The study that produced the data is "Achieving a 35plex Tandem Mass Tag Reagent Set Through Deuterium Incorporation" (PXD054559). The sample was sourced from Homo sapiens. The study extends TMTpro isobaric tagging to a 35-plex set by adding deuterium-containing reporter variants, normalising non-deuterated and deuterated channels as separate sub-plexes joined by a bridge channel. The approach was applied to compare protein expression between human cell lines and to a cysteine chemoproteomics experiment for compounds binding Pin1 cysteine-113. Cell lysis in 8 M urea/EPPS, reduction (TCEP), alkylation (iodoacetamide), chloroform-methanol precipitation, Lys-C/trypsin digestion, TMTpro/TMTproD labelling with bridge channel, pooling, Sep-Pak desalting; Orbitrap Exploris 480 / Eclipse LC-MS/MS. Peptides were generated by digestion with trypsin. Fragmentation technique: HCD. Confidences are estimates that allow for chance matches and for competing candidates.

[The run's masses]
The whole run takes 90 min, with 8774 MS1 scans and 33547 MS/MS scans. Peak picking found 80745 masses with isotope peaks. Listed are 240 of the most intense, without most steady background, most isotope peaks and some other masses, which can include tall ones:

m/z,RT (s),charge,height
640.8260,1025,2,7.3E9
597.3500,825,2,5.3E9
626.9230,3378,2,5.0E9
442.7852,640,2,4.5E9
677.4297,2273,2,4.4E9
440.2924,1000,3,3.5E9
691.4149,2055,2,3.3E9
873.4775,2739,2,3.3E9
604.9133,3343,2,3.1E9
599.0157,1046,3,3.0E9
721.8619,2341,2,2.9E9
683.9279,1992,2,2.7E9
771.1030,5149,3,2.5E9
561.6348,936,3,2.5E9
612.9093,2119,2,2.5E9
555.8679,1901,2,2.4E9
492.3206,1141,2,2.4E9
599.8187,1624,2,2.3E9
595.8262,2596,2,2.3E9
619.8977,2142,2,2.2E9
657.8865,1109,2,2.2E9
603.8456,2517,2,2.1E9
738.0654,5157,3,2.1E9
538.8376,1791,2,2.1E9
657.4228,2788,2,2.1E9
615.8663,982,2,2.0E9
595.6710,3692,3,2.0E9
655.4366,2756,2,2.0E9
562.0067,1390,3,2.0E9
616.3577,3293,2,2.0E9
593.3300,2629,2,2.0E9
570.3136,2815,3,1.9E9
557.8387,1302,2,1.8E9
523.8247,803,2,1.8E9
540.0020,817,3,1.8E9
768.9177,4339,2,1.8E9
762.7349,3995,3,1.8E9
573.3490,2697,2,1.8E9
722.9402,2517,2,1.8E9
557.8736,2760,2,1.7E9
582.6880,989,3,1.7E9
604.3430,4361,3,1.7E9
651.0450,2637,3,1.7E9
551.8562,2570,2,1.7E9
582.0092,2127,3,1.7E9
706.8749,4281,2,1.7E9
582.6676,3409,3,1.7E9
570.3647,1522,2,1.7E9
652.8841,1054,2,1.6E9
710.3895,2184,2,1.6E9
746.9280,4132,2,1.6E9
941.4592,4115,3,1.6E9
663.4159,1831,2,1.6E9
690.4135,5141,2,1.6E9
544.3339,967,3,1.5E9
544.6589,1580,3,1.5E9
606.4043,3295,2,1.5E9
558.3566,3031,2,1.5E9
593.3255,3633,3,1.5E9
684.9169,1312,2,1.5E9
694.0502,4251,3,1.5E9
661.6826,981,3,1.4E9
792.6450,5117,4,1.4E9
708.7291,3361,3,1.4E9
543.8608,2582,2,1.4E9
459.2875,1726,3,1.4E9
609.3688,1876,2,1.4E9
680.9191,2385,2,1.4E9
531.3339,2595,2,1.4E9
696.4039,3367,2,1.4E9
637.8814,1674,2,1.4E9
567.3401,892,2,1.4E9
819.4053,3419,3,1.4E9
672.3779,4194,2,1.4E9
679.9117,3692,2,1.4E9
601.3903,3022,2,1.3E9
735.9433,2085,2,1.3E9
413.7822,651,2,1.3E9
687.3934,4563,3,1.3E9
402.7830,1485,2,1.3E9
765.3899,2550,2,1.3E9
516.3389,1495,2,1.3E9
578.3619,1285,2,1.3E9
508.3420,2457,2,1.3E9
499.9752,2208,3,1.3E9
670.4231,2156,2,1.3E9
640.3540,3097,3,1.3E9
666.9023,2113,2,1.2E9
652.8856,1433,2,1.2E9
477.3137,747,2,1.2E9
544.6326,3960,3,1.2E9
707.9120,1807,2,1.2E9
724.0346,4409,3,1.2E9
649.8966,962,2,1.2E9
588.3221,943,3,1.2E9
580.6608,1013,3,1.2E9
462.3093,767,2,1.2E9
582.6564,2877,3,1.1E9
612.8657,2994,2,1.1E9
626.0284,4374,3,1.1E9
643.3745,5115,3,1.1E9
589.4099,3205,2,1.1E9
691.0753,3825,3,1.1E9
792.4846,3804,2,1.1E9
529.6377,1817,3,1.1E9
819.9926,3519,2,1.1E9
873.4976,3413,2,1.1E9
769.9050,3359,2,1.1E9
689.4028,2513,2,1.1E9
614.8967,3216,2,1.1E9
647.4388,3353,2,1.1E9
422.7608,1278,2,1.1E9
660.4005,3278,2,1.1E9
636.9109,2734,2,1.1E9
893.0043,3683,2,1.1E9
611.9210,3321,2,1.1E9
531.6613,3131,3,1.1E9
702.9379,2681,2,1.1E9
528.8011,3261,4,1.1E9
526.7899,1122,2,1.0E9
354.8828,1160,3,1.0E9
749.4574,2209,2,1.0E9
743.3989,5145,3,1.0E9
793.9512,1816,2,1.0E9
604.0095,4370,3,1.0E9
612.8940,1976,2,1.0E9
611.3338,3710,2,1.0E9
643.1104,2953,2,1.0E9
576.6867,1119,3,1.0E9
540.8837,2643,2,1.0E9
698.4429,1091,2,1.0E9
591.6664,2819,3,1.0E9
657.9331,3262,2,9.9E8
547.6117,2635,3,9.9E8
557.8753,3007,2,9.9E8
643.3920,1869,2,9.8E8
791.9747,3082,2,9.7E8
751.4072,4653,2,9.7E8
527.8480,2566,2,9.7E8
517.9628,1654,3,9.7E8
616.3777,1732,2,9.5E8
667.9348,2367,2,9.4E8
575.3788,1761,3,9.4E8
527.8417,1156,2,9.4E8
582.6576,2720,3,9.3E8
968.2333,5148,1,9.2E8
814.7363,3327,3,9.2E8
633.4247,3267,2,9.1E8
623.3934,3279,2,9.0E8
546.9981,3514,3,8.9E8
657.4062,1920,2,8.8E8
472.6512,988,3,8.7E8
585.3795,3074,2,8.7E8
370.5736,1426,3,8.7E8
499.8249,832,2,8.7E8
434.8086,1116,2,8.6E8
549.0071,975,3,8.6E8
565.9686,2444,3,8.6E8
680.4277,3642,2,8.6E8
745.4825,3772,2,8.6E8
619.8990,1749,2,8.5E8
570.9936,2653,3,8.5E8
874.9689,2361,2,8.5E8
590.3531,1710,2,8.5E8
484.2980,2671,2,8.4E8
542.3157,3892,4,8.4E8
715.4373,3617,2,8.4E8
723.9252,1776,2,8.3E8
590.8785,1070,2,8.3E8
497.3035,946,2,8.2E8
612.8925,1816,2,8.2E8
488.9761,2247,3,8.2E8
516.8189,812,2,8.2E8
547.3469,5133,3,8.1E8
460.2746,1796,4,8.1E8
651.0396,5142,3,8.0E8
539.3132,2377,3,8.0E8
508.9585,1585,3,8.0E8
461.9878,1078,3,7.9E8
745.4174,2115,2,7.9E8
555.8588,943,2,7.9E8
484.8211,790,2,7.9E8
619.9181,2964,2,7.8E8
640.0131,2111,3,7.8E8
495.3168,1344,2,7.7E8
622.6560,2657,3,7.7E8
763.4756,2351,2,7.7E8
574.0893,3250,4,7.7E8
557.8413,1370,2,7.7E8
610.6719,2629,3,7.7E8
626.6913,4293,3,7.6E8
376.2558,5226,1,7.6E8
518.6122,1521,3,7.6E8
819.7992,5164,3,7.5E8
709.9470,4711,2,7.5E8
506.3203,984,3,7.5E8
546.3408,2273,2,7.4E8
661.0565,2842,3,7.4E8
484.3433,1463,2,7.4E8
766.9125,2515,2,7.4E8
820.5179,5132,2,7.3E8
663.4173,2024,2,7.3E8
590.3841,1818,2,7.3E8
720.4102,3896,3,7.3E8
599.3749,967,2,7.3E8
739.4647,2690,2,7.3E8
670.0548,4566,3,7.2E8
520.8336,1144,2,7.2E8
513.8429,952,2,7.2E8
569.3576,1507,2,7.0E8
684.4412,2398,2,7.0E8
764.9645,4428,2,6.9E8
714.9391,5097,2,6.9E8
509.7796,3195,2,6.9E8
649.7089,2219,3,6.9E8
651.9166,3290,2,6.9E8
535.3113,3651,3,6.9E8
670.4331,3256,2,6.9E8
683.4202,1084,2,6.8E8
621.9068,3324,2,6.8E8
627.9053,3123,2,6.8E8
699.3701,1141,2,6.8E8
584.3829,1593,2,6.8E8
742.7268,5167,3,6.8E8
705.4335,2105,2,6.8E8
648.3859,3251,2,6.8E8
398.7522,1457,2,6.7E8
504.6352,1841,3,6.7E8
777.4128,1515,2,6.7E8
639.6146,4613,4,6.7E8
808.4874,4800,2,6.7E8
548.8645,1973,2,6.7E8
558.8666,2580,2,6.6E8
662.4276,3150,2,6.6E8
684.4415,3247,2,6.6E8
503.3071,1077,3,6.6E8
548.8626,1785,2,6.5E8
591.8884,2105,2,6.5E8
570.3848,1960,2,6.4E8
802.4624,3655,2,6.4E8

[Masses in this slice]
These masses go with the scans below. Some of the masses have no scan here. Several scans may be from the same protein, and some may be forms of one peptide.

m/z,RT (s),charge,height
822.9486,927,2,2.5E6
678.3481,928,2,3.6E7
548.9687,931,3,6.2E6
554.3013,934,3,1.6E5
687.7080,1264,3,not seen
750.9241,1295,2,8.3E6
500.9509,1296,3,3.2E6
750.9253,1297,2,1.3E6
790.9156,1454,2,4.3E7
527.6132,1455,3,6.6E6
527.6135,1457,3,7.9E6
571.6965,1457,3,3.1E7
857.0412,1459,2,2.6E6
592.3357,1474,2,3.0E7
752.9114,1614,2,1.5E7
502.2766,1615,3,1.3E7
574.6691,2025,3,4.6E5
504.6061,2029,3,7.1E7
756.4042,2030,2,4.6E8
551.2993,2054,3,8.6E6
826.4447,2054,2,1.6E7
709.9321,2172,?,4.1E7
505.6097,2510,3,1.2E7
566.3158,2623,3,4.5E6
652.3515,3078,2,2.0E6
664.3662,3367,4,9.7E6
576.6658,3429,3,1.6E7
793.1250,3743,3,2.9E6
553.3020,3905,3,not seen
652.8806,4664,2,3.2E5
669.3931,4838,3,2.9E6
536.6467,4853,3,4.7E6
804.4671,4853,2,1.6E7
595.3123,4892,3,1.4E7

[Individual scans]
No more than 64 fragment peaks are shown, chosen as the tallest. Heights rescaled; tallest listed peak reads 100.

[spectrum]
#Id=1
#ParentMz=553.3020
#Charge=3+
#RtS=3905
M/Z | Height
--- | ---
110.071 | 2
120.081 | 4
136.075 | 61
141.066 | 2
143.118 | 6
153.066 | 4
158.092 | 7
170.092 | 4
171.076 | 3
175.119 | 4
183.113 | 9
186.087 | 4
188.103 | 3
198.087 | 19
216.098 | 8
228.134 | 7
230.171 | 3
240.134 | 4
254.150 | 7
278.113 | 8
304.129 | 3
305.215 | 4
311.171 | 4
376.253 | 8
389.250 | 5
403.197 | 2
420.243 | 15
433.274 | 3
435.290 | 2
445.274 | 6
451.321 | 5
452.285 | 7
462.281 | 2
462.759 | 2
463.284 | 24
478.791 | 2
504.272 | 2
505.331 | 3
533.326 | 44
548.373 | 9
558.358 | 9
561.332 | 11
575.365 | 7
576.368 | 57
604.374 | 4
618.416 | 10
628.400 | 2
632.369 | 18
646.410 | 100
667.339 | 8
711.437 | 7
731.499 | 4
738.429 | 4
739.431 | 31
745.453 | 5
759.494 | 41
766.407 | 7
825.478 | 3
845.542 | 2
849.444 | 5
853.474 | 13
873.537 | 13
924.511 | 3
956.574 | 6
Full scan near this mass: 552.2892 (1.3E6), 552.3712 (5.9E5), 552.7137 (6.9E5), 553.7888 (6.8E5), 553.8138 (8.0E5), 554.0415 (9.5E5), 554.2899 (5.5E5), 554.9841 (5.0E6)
Likeliest peptide: (tmtpro)-GAAGALM(ox)VYDITR
Confidence: almost certain
Matched peaks: 136.075 immonium Y | 158.092 y1-NH3+ | 175.119 y1+ | 305.215 intact tag | 389.250 y3+ | 433.274 b2+ | 504.272 y4+ | 561.332 b4+ | 604.374 a5+ | 632.369 b5+ | 667.339 y5+ | 745.453 b6+ | 766.407 y6+ | 849.444 y7-CH4SO+

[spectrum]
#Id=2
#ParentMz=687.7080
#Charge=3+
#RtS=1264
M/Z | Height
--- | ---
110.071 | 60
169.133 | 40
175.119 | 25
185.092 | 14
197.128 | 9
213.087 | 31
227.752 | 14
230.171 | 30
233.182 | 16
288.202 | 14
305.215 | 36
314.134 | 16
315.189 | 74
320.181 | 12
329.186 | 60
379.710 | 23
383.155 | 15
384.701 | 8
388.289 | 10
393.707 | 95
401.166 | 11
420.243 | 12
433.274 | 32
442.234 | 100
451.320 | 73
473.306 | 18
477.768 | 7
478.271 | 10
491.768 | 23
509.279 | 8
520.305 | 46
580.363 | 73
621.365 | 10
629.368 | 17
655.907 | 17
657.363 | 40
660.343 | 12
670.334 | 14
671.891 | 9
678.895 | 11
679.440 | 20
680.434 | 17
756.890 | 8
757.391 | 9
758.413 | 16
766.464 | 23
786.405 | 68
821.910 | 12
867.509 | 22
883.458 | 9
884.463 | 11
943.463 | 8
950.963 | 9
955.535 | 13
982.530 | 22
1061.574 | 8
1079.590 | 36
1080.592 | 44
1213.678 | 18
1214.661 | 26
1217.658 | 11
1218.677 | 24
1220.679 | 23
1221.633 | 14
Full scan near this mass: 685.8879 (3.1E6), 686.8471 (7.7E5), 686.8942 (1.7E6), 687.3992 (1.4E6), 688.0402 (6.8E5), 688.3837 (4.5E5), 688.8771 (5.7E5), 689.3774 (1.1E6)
Likeliest peptide: (tmtpro)-QSHEPVPDTSVEK(tmtpro)
Confidence: almost certain
Matched peaks: 110.071 immonium H | 169.133 int. PV-CO | 185.092 int. PD-CO | 197.128 int. PV | 213.087 int. PD | 305.215 intact tag | 314.134 int. PDT | 320.181 b3-H2O++ | 329.186 b3++ | 384.701 b4-H2O++ | 393.707 b4++ | 401.166 int. PDTS | 433.274 b1+ | 442.234 b5++ | 451.320 y1+ | 491.768 b6++ | 520.305 b2+ | 580.363 y2+ | 629.368 a3+ | 657.363 b3+ | 758.413 a4+ | 766.464 y4+ | 786.405 b4+ | 867.509 y5+ | 883.458 b5+ | 982.530 b6+ | 1061.574 b7-H2O+ | 1079.590 b7+ | 1080.592 b7+ 13C

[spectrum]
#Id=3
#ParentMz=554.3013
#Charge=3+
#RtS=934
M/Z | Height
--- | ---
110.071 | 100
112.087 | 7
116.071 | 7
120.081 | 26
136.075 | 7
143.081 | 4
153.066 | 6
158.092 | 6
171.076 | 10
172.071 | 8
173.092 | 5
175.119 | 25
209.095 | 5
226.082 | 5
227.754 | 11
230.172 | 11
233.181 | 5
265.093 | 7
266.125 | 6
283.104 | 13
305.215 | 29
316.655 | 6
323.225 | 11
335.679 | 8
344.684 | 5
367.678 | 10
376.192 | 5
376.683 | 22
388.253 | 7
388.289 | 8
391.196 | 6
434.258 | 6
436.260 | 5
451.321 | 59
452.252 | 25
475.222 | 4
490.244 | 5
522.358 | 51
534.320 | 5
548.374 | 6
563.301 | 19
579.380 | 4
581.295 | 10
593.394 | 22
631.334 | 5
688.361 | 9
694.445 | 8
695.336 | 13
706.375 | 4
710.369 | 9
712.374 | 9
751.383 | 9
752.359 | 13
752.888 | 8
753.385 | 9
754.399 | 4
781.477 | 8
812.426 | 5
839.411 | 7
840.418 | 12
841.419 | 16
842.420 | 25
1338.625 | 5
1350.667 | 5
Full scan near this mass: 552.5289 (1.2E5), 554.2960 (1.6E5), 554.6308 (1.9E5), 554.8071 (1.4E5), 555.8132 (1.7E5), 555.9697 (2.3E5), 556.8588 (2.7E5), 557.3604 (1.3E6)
Likeliest peptide: (tmtpro)-M(ox)ENGQSTAAK(tmtpro)
Confidence: almost certain
Matched peaks: 305.215 intact tag | 451.321 y1+ | 452.252 b1+ | 522.358 y2+ | 581.295 b2+ | 593.394 y3+ | 688.361 b4-CH4SO+ | 694.445 y4+ | 695.336 b3+ | 752.359 b4+ | 781.477 y5+

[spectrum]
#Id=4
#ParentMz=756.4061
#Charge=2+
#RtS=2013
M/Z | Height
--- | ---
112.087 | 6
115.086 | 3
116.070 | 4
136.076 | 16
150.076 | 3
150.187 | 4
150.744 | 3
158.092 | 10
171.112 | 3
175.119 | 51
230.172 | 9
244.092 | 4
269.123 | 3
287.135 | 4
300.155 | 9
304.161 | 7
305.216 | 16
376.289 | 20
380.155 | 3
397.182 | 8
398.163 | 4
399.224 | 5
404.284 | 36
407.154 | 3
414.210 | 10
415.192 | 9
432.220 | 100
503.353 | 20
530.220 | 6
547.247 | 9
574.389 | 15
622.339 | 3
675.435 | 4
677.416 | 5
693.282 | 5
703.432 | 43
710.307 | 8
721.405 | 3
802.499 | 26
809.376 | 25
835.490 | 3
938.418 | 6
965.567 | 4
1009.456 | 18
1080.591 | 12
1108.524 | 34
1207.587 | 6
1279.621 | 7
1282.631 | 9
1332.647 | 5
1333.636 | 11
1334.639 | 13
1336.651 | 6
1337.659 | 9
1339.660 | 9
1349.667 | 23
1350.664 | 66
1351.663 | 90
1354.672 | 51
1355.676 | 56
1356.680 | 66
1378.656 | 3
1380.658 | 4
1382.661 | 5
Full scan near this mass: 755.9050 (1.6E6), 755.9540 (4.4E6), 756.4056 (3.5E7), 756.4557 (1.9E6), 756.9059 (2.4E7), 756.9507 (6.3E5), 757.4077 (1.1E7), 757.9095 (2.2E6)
Likeliest peptide: (tmtpro)-VVAEVYDQER
Confidence: almost certain
Matched peaks: 112.087 immonium R-NH3 | 136.076 immonium Y | 158.092 y1-NH3+ | 171.112 int. VA | 175.119 y1+ | 244.092 int. DQ | 287.135 y2-NH3+ | 300.155 int. VAE | 304.161 y2+ | 305.216 intact tag | 376.289 a1+ | 399.224 int. VAEV | 404.284 b1+ | 407.154 int. YDQ | 414.210 y3-H2O+ | 415.192 y3-NH3+ | 432.220 y3+ | 503.353 b2+ | 530.220 y4-NH3+ | 547.247 y4+ | 574.389 b3+ | 675.435 a4+ | 693.282 y5-NH3+ | 703.432 b4+ | 710.307 y5+ | 802.499 b5+ | 809.376 y6+ | 938.418 y7+ | 965.567 b6+ | 1009.456 y8+ | 1080.591 b7+ | 1108.524 y9+

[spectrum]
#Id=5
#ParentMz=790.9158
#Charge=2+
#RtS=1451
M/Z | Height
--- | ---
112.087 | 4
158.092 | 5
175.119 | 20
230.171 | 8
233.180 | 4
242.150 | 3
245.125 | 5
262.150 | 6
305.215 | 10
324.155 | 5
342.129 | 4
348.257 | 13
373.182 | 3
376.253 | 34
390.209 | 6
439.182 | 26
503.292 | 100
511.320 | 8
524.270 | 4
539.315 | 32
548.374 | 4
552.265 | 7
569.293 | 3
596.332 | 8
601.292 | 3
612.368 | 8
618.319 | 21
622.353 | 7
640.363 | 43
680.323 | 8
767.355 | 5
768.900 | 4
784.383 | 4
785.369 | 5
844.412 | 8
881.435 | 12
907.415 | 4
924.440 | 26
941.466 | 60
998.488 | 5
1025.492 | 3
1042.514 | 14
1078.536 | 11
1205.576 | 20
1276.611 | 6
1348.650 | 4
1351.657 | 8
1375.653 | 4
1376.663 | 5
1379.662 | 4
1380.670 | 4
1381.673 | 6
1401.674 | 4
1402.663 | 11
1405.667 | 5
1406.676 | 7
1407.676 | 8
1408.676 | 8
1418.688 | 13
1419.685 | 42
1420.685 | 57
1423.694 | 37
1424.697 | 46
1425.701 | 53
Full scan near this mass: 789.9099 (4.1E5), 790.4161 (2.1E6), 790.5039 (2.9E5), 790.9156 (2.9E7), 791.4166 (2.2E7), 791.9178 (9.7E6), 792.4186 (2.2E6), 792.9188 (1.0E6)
Likeliest peptide: (tmtpro)-AYTPPEDLQSR
Confidence: almost certain
Matched peaks: 112.087 immonium R-NH3 | 158.092 y1-NH3+ | 175.119 y1+ | 242.150 int. LQ | 245.125 y2-NH3+ | 262.150 y2+ | 305.215 intact tag | 324.155 int. PPE | 342.129 int. PED | 348.257 a1+ | 373.182 y3-NH3+ | 376.253 b1+ | 390.209 y3+ | 439.182 int. PPED | 503.292 y4+ | 511.320 a2+ | 539.315 b2+ | 552.265 int. PPEDL | 601.292 y5-NH3+ | 612.368 a3+ | 618.319 y5+ | 622.353 b3-H2O+ | 640.363 b3+ | 680.323 int. PPEDLQ | 844.412 y7+ | 924.440 y8-NH3+ | 941.466 y8+ | 1025.492 y9-NH3+ | 1042.514 y9+ | 1078.536 b7+ | 1205.576 y10+

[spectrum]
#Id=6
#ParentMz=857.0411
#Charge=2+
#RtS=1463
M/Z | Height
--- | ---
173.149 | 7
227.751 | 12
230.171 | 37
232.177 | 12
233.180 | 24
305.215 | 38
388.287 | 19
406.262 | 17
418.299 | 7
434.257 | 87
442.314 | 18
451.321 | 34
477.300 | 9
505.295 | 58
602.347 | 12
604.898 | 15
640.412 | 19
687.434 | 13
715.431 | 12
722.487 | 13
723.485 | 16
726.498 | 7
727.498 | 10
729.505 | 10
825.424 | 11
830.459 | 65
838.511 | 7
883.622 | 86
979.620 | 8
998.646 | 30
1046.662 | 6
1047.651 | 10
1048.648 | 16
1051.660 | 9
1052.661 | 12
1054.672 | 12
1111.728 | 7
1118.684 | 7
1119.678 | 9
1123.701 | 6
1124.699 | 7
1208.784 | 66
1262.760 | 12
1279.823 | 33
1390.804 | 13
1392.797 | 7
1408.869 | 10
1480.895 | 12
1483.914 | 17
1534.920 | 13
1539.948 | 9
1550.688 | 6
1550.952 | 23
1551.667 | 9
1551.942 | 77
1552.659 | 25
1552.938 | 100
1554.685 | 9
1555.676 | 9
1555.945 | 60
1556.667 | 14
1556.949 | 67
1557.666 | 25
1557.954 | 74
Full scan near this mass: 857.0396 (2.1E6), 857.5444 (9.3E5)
Likeliest peptide: (tmtpro)-EAPIDK(tmtpro)K(tmtpro)
Confidence: almost certain
Matched peaks: 305.215 intact tag | 406.262 a1+ | 434.257 b1+ | 451.321 y1+ | 477.300 a2+ | 505.295 b2+ | 602.347 b3+ | 604.898 y5++ | 640.412 y6++ | 687.434 a4+ | 715.431 b4+ | 830.459 b5+ | 883.622 y2+ | 998.646 y3+ | 1111.728 y4+ | 1208.784 y5+ | 1262.760 b6+ | 1279.823 y6+

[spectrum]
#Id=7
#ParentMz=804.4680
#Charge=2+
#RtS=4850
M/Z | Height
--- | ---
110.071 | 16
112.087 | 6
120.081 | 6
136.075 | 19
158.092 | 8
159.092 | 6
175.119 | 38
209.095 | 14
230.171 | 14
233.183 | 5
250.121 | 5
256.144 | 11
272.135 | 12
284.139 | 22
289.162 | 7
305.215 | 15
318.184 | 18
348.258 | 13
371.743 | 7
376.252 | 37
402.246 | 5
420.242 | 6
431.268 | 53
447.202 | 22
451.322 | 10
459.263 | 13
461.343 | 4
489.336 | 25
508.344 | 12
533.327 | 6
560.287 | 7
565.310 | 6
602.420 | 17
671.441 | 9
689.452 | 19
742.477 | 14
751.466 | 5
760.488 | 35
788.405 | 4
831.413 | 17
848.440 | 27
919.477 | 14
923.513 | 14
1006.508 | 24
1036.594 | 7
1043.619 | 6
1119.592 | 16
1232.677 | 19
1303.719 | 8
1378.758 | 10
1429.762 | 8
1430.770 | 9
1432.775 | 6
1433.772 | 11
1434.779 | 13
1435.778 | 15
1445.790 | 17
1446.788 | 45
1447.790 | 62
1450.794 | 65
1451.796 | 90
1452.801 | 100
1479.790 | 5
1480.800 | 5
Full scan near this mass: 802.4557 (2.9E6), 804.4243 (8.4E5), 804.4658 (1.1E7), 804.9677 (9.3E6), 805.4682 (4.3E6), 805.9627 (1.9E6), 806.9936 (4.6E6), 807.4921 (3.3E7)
Likeliest peptide: (tmtpro)-ALLSAPWYLNR
Confidence: almost certain
Matched peaks: 112.087 immonium R-NH3 | 136.075 immonium Y | 158.092 y1-NH3+ | 159.092 immonium W | 175.119 y1+ | 272.135 y2-NH3+ | 289.162 y2+ | 305.215 intact tag | 348.258 a1+ | 376.252 b1+ | 402.246 y3+ | 447.202 int. PWY | 461.343 a2+ | 489.336 b2+ | 560.287 int. PWYL | 565.310 y4+ | 602.420 b3+ | 671.441 b4-H2O+ | 689.452 b4+ | 742.477 b5-H2O+ | 760.488 b5+ | 831.413 y6-NH3+ | 848.440 y6+ | 919.477 y7+ | 1006.508 y8+ | 1043.619 b7+ | 1119.592 y9+ | 1232.677 y10+

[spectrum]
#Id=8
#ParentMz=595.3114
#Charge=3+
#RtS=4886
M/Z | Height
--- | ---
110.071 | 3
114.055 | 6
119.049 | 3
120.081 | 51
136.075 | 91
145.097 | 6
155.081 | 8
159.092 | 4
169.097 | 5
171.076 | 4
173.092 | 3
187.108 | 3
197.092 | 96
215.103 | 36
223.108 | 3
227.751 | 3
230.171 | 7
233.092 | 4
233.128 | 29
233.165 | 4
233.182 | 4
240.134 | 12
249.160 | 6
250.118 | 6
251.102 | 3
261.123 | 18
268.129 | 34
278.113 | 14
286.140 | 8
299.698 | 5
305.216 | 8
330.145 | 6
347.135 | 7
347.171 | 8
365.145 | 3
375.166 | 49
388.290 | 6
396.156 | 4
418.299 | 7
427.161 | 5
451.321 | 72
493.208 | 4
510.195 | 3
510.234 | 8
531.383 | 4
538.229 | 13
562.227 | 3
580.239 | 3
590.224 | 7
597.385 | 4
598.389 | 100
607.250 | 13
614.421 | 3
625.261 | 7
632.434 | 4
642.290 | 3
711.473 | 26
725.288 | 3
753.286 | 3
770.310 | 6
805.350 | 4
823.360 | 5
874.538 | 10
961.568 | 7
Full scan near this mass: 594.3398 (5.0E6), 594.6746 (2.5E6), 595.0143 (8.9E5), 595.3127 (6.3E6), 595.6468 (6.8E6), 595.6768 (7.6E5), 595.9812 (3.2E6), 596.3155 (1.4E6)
Likeliest peptide: (ac)-ATAPYNYSYIFK(tmtpro)
Confidence: almost certain
Matched peaks: 114.055 b1+ | 120.081 immonium F | 136.075 immonium Y | 145.097 int. TA-CO | 155.081 int. TA-H2O | 169.097 int. AP | 173.092 int. TA | 187.108 a2+ | 197.092 b2-H2O+ | 215.103 b2+ | 223.108 int. YS-CO | 233.092 int. YS-H2O | 233.128 int. PY-CO | 250.118 int. YN-CO | 251.102 int. YS | 261.123 int. PY | 268.129 b3-H2O+ | 278.113 int. YN | 286.140 b3+ | 299.698 y2++ | 305.216 intact tag | 347.135 int. NYS-H2O | 365.145 int. NYS | 375.166 int. PYN | 451.321 y1+ | 538.229 int. PYNY | 598.389 y2+ | 625.261 int. PYNYS | 642.290 b6-H2O+ | 711.473 y3+ | 805.350 b7-H2O+ | 823.360 b7+ | 874.538 y4+ | 961.568 y5+

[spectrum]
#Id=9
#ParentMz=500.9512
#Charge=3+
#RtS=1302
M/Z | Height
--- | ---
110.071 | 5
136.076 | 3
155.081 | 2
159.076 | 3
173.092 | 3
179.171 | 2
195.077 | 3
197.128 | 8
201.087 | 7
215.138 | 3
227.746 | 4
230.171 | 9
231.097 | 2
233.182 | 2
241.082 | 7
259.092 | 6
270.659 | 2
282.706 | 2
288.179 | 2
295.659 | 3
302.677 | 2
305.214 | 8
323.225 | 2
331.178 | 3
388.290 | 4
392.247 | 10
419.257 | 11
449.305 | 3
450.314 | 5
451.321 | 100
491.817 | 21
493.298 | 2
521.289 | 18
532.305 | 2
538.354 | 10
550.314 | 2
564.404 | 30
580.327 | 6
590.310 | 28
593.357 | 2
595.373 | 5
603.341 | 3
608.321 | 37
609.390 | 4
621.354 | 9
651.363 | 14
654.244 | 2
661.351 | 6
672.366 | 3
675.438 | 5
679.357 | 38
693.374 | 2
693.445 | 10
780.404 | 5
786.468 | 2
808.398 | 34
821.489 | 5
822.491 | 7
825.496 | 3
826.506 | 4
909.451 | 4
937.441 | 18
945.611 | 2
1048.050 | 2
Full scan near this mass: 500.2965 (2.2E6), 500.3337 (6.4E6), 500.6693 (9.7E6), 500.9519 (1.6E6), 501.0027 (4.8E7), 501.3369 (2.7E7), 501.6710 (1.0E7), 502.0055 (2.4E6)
Likeliest peptide: (tmtpro)-SESAEELK(tmtpro)
Confidence: almost certain
Matched peaks: 159.076 int. SA | 173.092 int. AE-CO | 201.087 int. AE | 231.097 int. EE-CO | 241.082 int. EE-H2O | 259.092 int. EE | 282.706 y2++ | 305.214 intact tag | 392.247 b1+ | 451.321 y1+ | 493.298 a2+ | 521.289 b2+ | 564.404 y2+ | 580.327 a3+ | 590.310 b3-H2O+ | 608.321 b3+ | 651.363 a4+ | 661.351 b4-H2O+ | 675.438 y3-H2O+ | 679.357 b4+ | 693.445 y3+ | 780.404 a5+ | 808.398 b5+ | 822.491 y4+ | 909.451 a6+ | 937.441 b6+

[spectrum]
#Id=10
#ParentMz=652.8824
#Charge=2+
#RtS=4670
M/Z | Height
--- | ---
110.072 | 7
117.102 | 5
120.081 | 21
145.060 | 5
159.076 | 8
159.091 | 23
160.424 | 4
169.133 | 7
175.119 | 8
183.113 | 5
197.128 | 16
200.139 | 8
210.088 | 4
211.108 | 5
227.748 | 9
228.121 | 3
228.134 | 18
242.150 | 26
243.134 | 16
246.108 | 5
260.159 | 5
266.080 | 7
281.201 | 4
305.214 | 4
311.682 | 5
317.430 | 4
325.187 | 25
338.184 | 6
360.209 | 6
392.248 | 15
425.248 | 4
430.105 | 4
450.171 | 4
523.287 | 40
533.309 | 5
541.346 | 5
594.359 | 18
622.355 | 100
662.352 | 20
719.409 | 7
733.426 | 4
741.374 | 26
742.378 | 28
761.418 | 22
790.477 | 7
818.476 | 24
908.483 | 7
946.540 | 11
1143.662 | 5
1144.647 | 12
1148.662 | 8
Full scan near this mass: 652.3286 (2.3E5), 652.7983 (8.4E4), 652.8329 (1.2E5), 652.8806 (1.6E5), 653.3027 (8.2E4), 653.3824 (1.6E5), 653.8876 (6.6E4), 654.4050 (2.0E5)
Likeliest peptide: (tmtpro)-SMVPVQVQL
Confidence: almost certain
Matched peaks: 242.150 y2-H2O+ | 243.134 y2-NH3+ | 260.159 y2+ | 305.214 intact tag | 325.187 int. PVQ | 392.248 b1+ | 523.287 b2+ | 594.359 a3+ | 622.355 b3+ | 719.409 b4+ | 790.477 a5+ | 818.476 b5+ | 946.540 b6+

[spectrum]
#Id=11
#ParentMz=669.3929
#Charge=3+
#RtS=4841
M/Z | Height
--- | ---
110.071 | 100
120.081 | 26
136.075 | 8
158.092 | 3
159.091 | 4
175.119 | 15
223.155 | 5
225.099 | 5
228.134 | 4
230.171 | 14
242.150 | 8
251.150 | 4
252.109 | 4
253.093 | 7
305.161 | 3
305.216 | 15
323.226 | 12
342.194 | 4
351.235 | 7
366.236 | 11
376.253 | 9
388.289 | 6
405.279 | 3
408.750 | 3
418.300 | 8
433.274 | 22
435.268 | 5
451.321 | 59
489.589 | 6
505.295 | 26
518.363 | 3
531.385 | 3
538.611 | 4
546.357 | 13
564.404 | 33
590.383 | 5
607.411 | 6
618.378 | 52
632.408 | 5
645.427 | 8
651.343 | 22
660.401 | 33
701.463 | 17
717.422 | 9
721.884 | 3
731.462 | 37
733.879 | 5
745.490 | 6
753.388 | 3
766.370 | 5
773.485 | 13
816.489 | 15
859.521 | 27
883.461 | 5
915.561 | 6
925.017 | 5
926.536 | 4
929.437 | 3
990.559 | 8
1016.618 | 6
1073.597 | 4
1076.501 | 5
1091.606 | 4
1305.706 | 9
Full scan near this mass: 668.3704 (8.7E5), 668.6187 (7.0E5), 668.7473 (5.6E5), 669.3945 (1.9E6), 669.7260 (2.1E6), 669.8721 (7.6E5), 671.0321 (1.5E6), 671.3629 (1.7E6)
Likeliest peptide: (tmtpro)-AEILQMTVDHLK(tmtpro)
Confidence: almost certain
Matched peaks: 110.071 immonium H | 223.155 int. HL-CO | 225.099 int. DH-CO | 242.150 int. LQ | 251.150 int. HL | 253.093 int. DH | 305.216 intact tag | 351.235 y3++ | 376.253 b1+ | 408.750 y4++ | 451.321 y1+ | 505.295 b2+ | 564.404 y2+ | 590.383 a3+ | 618.378 b3+ | 701.463 y3+ | 721.884 b10++ | 731.462 b4+ | 816.489 y4+ | 859.521 b5+ | 915.561 y5+ | 990.559 b6+ | 1073.597 b7-H2O+ | 1091.606 b7+ | 1305.706 b9+

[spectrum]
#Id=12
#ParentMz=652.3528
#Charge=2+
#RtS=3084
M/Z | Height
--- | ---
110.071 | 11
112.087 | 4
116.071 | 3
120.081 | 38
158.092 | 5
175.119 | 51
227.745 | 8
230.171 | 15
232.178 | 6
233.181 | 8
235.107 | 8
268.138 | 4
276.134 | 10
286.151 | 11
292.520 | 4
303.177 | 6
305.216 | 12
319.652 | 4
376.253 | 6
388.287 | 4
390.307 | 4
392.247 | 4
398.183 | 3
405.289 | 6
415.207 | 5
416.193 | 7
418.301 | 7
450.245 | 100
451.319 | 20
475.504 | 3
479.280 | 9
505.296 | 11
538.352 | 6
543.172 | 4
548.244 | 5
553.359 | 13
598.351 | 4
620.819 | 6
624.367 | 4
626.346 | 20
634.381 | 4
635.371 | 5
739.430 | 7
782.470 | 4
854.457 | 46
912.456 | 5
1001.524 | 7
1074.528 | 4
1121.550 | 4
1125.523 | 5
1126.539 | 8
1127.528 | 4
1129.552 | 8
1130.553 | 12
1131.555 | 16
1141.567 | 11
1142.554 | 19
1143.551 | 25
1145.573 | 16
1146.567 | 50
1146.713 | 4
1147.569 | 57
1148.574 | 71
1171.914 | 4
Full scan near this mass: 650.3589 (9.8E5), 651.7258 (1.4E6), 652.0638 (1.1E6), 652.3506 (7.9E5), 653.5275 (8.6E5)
Likeliest peptide: (tmtpro)-SSFLDFQR
Confidence: almost certain
Matched peaks: 112.087 immonium R-NH3 | 120.081 immonium F | 158.092 y1-NH3+ | 175.119 y1+ | 286.151 y2-NH3+ | 303.177 y2+ | 305.216 intact tag | 392.247 b1+ | 450.245 y3+ | 479.280 b2+ | 548.244 y4-NH3+ | 598.351 a3+ | 626.346 b3+ | 739.430 b4+ | 854.457 b5+ | 912.456 y7+ | 1001.524 b6+

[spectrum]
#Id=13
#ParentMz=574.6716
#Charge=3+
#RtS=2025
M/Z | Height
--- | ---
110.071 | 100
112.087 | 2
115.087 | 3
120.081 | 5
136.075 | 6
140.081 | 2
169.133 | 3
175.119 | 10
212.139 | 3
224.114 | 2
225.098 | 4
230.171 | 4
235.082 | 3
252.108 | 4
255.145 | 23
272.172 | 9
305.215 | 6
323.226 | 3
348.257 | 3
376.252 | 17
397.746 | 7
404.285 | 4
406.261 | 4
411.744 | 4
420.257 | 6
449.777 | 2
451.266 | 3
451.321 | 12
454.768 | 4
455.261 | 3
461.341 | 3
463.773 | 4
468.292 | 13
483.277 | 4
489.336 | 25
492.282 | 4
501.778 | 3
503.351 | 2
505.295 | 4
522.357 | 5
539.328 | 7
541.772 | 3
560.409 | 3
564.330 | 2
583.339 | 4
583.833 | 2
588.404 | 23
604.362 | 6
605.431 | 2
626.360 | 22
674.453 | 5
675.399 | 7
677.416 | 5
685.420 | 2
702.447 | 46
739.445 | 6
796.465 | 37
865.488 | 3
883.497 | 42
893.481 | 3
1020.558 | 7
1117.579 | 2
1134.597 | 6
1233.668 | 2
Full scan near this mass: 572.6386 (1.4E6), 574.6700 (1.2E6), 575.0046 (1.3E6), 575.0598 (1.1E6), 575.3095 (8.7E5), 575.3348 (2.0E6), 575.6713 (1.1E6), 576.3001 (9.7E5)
Likeliest peptide: (tmtpro)-ALVNHSGLSAPVPR
Confidence: almost certain
Matched peaks: 110.071 immonium H | 112.087 immonium R-NH3 | 175.119 y1+ | 224.114 int. NH-CO | 225.098 int. HS | 252.108 int. NH | 255.145 y2-NH3+ | 272.172 y2+ | 305.215 intact tag | 348.257 a1+ | 376.252 b1+ | 411.744 b5-NH3++ | 420.257 b5++ | 451.266 y4-NH3+ | 454.768 b6-H2O++ | 455.261 b6-NH3++ | 461.341 a2+ | 463.773 b6++ | 468.292 y4+ | 483.277 b7-H2O++ | 489.336 b2+ | 492.282 b7++ | 501.778 y10-H2O++ | 539.328 y5+ | 560.409 a3+ | 583.339 b9-H2O++ | 583.833 b9-NH3++ | 588.404 b3+ | 626.360 y6+ | 674.453 a4+ | 685.420 b4-NH3+ | 702.447 b4+ | 739.445 y7+ | 796.465 y8+ | 865.488 y9-H2O+ | 883.497 y9+ | 1020.558 y10+ | 1117.579 y11-NH3+ | 1134.597 y11+ | 1233.668 y12+

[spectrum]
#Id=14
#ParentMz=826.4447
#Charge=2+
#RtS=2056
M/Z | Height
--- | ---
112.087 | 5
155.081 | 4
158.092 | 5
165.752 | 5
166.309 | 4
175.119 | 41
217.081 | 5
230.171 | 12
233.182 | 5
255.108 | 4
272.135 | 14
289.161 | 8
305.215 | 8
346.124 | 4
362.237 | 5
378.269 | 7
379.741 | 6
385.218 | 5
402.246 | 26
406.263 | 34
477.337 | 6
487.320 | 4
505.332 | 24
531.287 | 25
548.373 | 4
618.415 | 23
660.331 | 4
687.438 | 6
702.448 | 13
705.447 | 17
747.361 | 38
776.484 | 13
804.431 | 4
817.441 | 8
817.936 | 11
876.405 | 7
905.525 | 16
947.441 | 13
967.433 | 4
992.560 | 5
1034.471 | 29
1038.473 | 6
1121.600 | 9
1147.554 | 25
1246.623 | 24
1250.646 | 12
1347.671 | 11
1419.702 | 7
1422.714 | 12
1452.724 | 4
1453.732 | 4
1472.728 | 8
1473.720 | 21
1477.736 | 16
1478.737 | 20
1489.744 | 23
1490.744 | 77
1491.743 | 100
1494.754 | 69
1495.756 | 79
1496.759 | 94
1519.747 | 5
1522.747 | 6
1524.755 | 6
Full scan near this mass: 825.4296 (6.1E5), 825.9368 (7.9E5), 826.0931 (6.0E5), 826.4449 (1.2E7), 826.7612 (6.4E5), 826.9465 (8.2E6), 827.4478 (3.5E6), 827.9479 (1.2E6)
Likeliest peptide: (tmtpro)-TVLSAESEELNR
Confidence: almost certain
Matched peaks: 112.087 immonium R-NH3 | 158.092 y1-NH3+ | 175.119 y1+ | 217.081 int. ES | 272.135 y2-NH3+ | 289.161 y2+ | 305.215 intact tag | 346.124 int. ESE | 378.269 a1+ | 385.218 y3-NH3+ | 402.246 y3+ | 406.263 b1+ | 477.337 a2+ | 487.320 b2-H2O+ | 505.332 b2+ | 531.287 y4+ | 618.415 b3+ | 660.331 y5+ | 687.438 b4-H2O+ | 705.447 b4+ | 747.361 y6+ | 776.484 b5+ | 817.441 prec-H2O++ | 817.936 prec-NH3++ | 876.405 y7+ | 905.525 b6+ | 947.441 y8+ | 992.560 b7+ | 1034.471 y9+ | 1121.600 b8+ | 1147.554 y10+ | 1246.623 y11+ | 1250.646 b9+

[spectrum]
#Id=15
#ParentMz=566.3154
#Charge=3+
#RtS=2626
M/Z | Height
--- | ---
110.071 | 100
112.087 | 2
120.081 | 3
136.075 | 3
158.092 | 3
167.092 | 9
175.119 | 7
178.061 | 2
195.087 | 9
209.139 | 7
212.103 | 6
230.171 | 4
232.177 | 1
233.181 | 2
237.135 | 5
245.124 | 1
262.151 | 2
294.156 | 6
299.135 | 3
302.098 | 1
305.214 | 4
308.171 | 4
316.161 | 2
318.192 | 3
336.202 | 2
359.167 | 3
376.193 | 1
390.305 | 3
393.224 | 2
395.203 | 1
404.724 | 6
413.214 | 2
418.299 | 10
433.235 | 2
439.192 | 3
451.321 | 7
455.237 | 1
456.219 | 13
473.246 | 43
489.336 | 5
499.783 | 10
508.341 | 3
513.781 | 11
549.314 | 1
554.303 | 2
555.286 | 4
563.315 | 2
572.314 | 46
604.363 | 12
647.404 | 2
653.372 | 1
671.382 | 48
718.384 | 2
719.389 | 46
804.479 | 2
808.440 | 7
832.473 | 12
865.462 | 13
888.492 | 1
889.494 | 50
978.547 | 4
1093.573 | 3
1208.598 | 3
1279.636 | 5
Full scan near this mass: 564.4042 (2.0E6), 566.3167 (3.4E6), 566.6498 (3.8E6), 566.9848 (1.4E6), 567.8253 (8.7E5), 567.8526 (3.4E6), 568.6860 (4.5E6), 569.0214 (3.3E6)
Likeliest peptide: (tmtpro)-LADDLGHVVPNSR
Confidence: almost certain
Matched peaks: 110.071 immonium H | 112.087 immonium R-NH3 | 158.092 y1-NH3+ | 167.092 int. GH-CO | 175.119 y1+ | 195.087 int. GH | 209.139 int. HV-CO | 212.103 int. PN | 237.135 int. HV | 245.124 y2-NH3+ | 262.151 y2+ | 294.156 int. GHV | 299.135 int. PNS | 302.098 int. ADD | 305.214 intact tag | 308.171 int. LGH | 336.202 int. HVV | 359.167 y3-NH3+ | 376.193 y3+ | 390.305 a1+ | 393.224 int. GHVV | 404.724 y7++ | 418.299 b1+ | 433.235 y8++ | 455.237 y4-H2O+ | 456.219 y4-NH3+ | 473.246 y4+ | 489.336 b2+ | 513.781 b7++ | 554.303 y5-H2O+ | 555.286 y5-NH3+ | 563.315 b8++ | 572.314 y5+ | 604.363 b3+ | 653.372 y6-H2O+ | 671.382 y6+ | 719.389 b4+ | 804.479 a5+ | 808.440 y7+ | 832.473 b5+ | 865.462 y8+ | 889.494 b6+ | 978.547 y9+ | 1093.573 y10+ | 1208.598 y11+ | 1279.636 y12+

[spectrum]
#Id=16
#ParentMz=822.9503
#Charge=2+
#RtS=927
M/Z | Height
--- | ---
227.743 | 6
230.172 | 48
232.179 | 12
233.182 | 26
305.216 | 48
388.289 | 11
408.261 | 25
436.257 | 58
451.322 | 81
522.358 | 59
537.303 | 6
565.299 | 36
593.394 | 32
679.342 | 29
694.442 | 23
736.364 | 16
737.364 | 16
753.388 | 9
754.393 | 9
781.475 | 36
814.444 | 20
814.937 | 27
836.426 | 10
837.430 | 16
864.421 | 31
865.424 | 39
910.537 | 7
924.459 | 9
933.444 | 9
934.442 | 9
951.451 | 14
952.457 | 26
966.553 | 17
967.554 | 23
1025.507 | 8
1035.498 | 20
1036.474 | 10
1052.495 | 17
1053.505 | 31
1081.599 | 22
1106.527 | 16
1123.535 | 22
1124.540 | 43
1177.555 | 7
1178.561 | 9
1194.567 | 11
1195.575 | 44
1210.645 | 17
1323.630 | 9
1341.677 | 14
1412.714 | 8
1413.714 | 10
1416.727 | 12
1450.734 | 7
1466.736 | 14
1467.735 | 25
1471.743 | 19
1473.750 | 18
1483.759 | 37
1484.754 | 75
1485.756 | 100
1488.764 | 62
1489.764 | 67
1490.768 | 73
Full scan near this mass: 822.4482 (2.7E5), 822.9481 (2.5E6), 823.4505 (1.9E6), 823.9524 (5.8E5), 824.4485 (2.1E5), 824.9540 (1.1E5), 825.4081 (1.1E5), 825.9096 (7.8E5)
Relative to scan 3, this peptide measures about 16.00 Da lighter. Recurring here: that scan's y1+, y2+, y3+, y4+ and y5+. Shifted by that mass: that scan's b1+ to 436.257, b2+ to 565.299, b3+ to 679.342, b4+ to 736.364.
Likeliest peptide: (tmtpro)-MENGQSTAAK(tmtpro)
Confidence: almost certain
Matched peaks: 305.216 intact tag | 408.261 a1+ | 436.257 b1+ | 451.322 y1+ | 522.358 y2+ | 537.303 a2+ | 565.299 b2+ | 593.394 y3+ | 679.342 b3+ | 694.442 y4+ | 736.364 b4+ | 781.475 y5+ | 814.444 prec-NH3++ | 836.426 a5+ | 864.421 b5+ | 933.444 b6-H2O+ | 934.442 b6-H2O+ 13C | 951.451 b6+ | 966.553 y7+ | 1052.495 b7+ | 1123.535 b8+ | 1177.555 b9-NH3+ | 1178.561 b9-NH3+ 13C | 1194.567 b9+

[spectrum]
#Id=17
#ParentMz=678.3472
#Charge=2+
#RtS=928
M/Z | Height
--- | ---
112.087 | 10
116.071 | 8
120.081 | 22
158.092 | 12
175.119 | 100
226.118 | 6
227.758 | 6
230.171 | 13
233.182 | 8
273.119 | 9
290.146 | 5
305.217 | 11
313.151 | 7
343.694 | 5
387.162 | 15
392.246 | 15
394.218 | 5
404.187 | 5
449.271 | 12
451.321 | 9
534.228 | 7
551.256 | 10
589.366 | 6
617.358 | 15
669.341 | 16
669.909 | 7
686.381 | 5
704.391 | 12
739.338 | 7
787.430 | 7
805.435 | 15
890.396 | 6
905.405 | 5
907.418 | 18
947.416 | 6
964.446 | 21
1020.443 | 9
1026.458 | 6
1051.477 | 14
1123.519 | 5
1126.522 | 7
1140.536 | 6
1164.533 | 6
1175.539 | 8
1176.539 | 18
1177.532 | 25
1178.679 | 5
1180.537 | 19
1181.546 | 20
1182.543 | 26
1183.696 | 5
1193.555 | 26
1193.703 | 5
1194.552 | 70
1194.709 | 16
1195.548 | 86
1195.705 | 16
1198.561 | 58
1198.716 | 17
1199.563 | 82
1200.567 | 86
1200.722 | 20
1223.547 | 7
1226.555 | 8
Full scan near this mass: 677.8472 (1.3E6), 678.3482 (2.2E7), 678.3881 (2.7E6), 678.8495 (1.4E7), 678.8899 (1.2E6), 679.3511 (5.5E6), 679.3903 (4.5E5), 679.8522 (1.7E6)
Likeliest peptide: (tmtpro)-SGPASTFNDR
Confidence: almost certain
Matched peaks: 112.087 immonium R-NH3 | 120.081 immonium F | 158.092 y1-NH3+ | 175.119 y1+ | 226.118 int. GPA | 273.119 y2-NH3+ | 290.146 y2+ | 305.217 intact tag | 313.151 int. GPAS | 387.162 y3-NH3+ | 392.246 b1+ | 404.187 y3+ | 449.271 b2+ | 534.228 y4-NH3+ | 551.256 y4+ | 589.366 a4+ | 617.358 b4+ | 669.341 prec-H2O++ | 686.381 b5-H2O+ | 704.391 b5+ | 739.338 y6+ | 787.430 b6-H2O+ | 805.435 b6+ | 890.396 y8-NH3+ | 907.418 y8+ | 947.416 y9-NH3+ | 964.446 y9+

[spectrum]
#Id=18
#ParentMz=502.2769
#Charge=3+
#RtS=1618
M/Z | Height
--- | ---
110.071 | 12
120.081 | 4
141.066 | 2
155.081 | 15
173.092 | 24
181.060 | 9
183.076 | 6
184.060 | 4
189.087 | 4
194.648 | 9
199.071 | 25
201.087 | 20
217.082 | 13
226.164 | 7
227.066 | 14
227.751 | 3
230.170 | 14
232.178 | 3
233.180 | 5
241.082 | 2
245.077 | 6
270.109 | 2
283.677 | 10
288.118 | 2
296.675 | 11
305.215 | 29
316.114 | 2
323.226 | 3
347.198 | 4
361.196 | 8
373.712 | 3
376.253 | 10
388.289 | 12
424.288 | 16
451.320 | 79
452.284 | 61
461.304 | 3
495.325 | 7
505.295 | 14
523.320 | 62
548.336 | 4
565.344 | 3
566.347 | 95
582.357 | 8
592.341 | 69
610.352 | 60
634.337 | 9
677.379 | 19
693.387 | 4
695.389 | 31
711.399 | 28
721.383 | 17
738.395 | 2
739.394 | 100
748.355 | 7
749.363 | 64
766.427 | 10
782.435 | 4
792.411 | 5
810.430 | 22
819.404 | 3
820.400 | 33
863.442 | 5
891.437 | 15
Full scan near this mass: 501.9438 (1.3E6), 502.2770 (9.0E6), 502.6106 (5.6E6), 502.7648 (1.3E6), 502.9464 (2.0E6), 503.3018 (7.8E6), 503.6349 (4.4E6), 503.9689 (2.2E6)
Likeliest peptide: (tmtpro)-FASEAEDK(tmtpro)
Confidence: almost certain
Matched peaks: 120.081 immonium F | 173.092 int. EA-CO | 183.076 int. EA-H2O | 189.087 int. SE-CO | 199.071 int. SE-H2O | 201.087 int. EA | 217.082 int. SE | 226.164 y1++ | 227.066 int. ED-H2O | 245.077 int. ED | 270.109 int. ASE-H2O | 283.677 y2++ | 288.118 int. ASE | 305.215 intact tag | 316.114 int. AED | 424.288 a1+ | 451.320 y1+ | 452.284 b1+ | 495.325 a2+ | 523.320 b2+ | 548.336 y2-H2O+ | 566.347 y2+ | 582.357 a3+ | 592.341 b3-H2O+ | 610.352 b3+ | 677.379 y3-H2O+ | 695.389 y3+ | 711.399 a4+ | 721.383 b4-H2O+ | 739.394 b4+ | 766.427 y4+ | 782.435 a5+ | 810.430 b5+

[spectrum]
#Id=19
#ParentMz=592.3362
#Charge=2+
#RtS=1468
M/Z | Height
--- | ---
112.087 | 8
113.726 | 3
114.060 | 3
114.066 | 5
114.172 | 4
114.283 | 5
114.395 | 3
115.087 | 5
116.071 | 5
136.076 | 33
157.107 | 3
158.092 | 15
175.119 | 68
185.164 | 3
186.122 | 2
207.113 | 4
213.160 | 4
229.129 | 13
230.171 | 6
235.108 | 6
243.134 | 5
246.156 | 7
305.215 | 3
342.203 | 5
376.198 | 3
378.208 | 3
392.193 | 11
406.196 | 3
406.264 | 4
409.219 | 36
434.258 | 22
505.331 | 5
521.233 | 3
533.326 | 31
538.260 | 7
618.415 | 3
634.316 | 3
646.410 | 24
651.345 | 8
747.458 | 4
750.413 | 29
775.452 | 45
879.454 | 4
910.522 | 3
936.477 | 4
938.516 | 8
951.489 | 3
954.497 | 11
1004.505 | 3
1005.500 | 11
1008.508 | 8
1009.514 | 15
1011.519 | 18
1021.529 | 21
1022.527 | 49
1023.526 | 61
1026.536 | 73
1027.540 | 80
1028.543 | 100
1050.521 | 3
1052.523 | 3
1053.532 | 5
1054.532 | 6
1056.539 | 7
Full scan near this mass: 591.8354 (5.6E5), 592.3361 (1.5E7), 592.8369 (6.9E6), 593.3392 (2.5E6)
Likeliest peptide: (tmtpro)-EVIEYAR
Confidence: almost certain
Matched peaks: 112.087 immonium R-NH3 | 136.076 immonium Y | 157.107 y1-H2O+ | 158.092 y1-NH3+ | 175.119 y1+ | 229.129 y2-NH3+ | 246.156 y2+ | 305.215 intact tag | 342.203 int. VIE | 392.193 y3-NH3+ | 406.196 int. IEY | 406.264 a1+ | 409.219 y3+ | 434.258 b1+ | 505.331 a2+ | 521.233 y4-NH3+ | 533.326 b2+ | 538.260 y4+ | 618.415 a3+ | 634.316 y5-NH3+ | 646.410 b3+ | 651.345 y5+ | 747.458 a4+ | 750.413 y6+ | 775.452 b4+ | 910.522 a5+ | 938.516 b5+

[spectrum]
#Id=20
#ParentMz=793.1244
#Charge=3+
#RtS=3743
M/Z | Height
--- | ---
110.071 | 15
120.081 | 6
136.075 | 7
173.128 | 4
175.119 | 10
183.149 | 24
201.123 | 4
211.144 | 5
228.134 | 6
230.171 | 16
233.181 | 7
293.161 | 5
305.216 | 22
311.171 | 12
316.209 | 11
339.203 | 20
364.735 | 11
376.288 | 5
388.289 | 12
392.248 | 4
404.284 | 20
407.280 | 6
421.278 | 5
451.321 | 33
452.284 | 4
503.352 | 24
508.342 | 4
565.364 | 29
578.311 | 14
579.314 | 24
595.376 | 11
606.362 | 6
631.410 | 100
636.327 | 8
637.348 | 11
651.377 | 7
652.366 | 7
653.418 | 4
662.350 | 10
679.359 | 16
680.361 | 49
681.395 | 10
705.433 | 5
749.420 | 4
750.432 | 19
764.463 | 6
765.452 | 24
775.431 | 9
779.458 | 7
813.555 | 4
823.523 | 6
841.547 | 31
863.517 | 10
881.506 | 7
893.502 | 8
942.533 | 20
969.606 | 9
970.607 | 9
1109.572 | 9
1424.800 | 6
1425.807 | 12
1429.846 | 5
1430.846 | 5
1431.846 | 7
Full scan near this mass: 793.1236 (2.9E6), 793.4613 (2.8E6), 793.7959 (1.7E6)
Likeliest peptide: (tmtpro)-VVQPIQVTVSENVDNK(tmtpro)
Confidence: almost certain
Matched peaks: 305.216 intact tag | 339.203 int. QPI | 376.288 a1+ | 404.284 b1+ | 451.321 y1+ | 503.352 b2+ | 565.364 y2+ | 631.410 b3+ | 779.458 y4+ | 813.555 a5+ | 841.547 b5+ | 893.502 y5+ | 969.606 b6+ | 970.607 b6+ 13C | 1109.572 y7+

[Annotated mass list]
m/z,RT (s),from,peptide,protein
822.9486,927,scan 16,(tmtpro)-MENGQSTAAK(tmtpro),PUF60
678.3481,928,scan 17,(tmtpro)-SGPASTFNDR,LARS1
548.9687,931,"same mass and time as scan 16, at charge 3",(tmtpro)-MENGQSTAAK(tmtpro),PUF60
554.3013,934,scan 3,(tmtpro)-M(ox)ENGQSTAAK(tmtpro),PUF60
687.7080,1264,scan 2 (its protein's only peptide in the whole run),(tmtpro)-QSHEPVPDTSVEK(tmtpro),YEATS2 (rests on one peptide)
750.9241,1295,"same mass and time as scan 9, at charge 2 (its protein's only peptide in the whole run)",(tmtpro)-SESAEELK(tmtpro),APOL2 (rests on one peptide)
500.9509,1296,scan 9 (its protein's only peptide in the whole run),(tmtpro)-SESAEELK(tmtpro),APOL2 (rests on one peptide)
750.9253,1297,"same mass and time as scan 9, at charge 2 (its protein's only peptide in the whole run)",(tmtpro)-SESAEELK(tmtpro),APOL2 (rests on one peptide)
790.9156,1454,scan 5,(tmtpro)-AYTPPEDLQSR,MRPL50
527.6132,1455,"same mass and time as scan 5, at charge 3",(tmtpro)-AYTPPEDLQSR,MRPL50
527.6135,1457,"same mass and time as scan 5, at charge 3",(tmtpro)-AYTPPEDLQSR,MRPL50
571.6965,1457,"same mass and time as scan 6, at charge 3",(tmtpro)-EAPIDK(tmtpro)K(tmtpro),MYL12A (or a close relative)
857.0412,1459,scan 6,(tmtpro)-EAPIDK(tmtpro)K(tmtpro),MYL12A (or a close relative)
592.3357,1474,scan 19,(tmtpro)-EVIEYAR,HEXA
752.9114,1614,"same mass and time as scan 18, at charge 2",(tmtpro)-FASEAEDK(tmtpro),LARS1
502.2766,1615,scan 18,(tmtpro)-FASEAEDK(tmtpro),LARS1
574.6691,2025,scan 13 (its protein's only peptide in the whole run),(tmtpro)-ALVNHSGLSAPVPR,CHD7 (rests on one peptide)
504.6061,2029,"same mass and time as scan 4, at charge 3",(tmtpro)-VVAEVYDQER,PUF60
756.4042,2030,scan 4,(tmtpro)-VVAEVYDQER,PUF60
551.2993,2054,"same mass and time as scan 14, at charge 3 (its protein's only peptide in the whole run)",(tmtpro)-TVLSAESEELNR,MED23 (rests on one peptide)
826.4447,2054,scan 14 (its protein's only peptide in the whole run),(tmtpro)-TVLSAESEELNR,MED23 (rests on one peptide)
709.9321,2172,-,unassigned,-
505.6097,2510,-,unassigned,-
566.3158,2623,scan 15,(tmtpro)-LADDLGHVVPNSR,MRPL50
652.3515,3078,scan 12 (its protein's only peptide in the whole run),(tmtpro)-SSFLDFQR,LCA5 (rests on one peptide)
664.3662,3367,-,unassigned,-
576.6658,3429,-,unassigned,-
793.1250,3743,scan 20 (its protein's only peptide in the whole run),(tmtpro)-VVQPIQVTVSENVDNK(tmtpro),LRP2 (rests on one peptide)
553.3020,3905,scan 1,(tmtpro)-GAAGALM(ox)VYDITR,RAB14
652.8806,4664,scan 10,(tmtpro)-SMVPVQVQL,RCC1
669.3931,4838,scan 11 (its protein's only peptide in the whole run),(tmtpro)-AEILQMTVDHLK(tmtpro),HEY1 (or a close relative) (rests on one peptide)
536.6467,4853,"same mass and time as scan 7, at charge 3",(tmtpro)-ALLSAPWYLNR,HEXA
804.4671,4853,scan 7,(tmtpro)-ALLSAPWYLNR,HEXA
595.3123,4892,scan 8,(ac)-ATAPYNYSYIFK(tmtpro),RAB14

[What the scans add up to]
- Scans 1 and 8: 2 peptides of Ras-related protein Rab-14 (RAB14, P61106). These scans cover residues 2-13 and 83-95 of its 215 residues.
- Scans 3, 4 and 16: 2 peptides of Poly(U)-binding-splicing factor PUF60 (PUF60, Q9UHX1). These scans cover residues 44-53 and 542-551 of its 559 residues.
- Scans 5 and 15: 2 peptides of Large ribosomal subunit protein mL50 (MRPL50, Q8N5N7). These scans cover residues 59-69 and 104-116 of its 158 residues.
- Scans 7 and 19: 2 peptides of Beta-hexosaminidase subunit alpha (HEXA, P06865). These scans cover residues 241-247 and 414-424 of its 529 residues.
- Scans 17 and 18: 2 peptides of Leucine--tRNA ligase, cytoplasmic (LARS1, Q9P2J5). These scans cover residues 786-795 and 1040-1047 of its 1176 residues.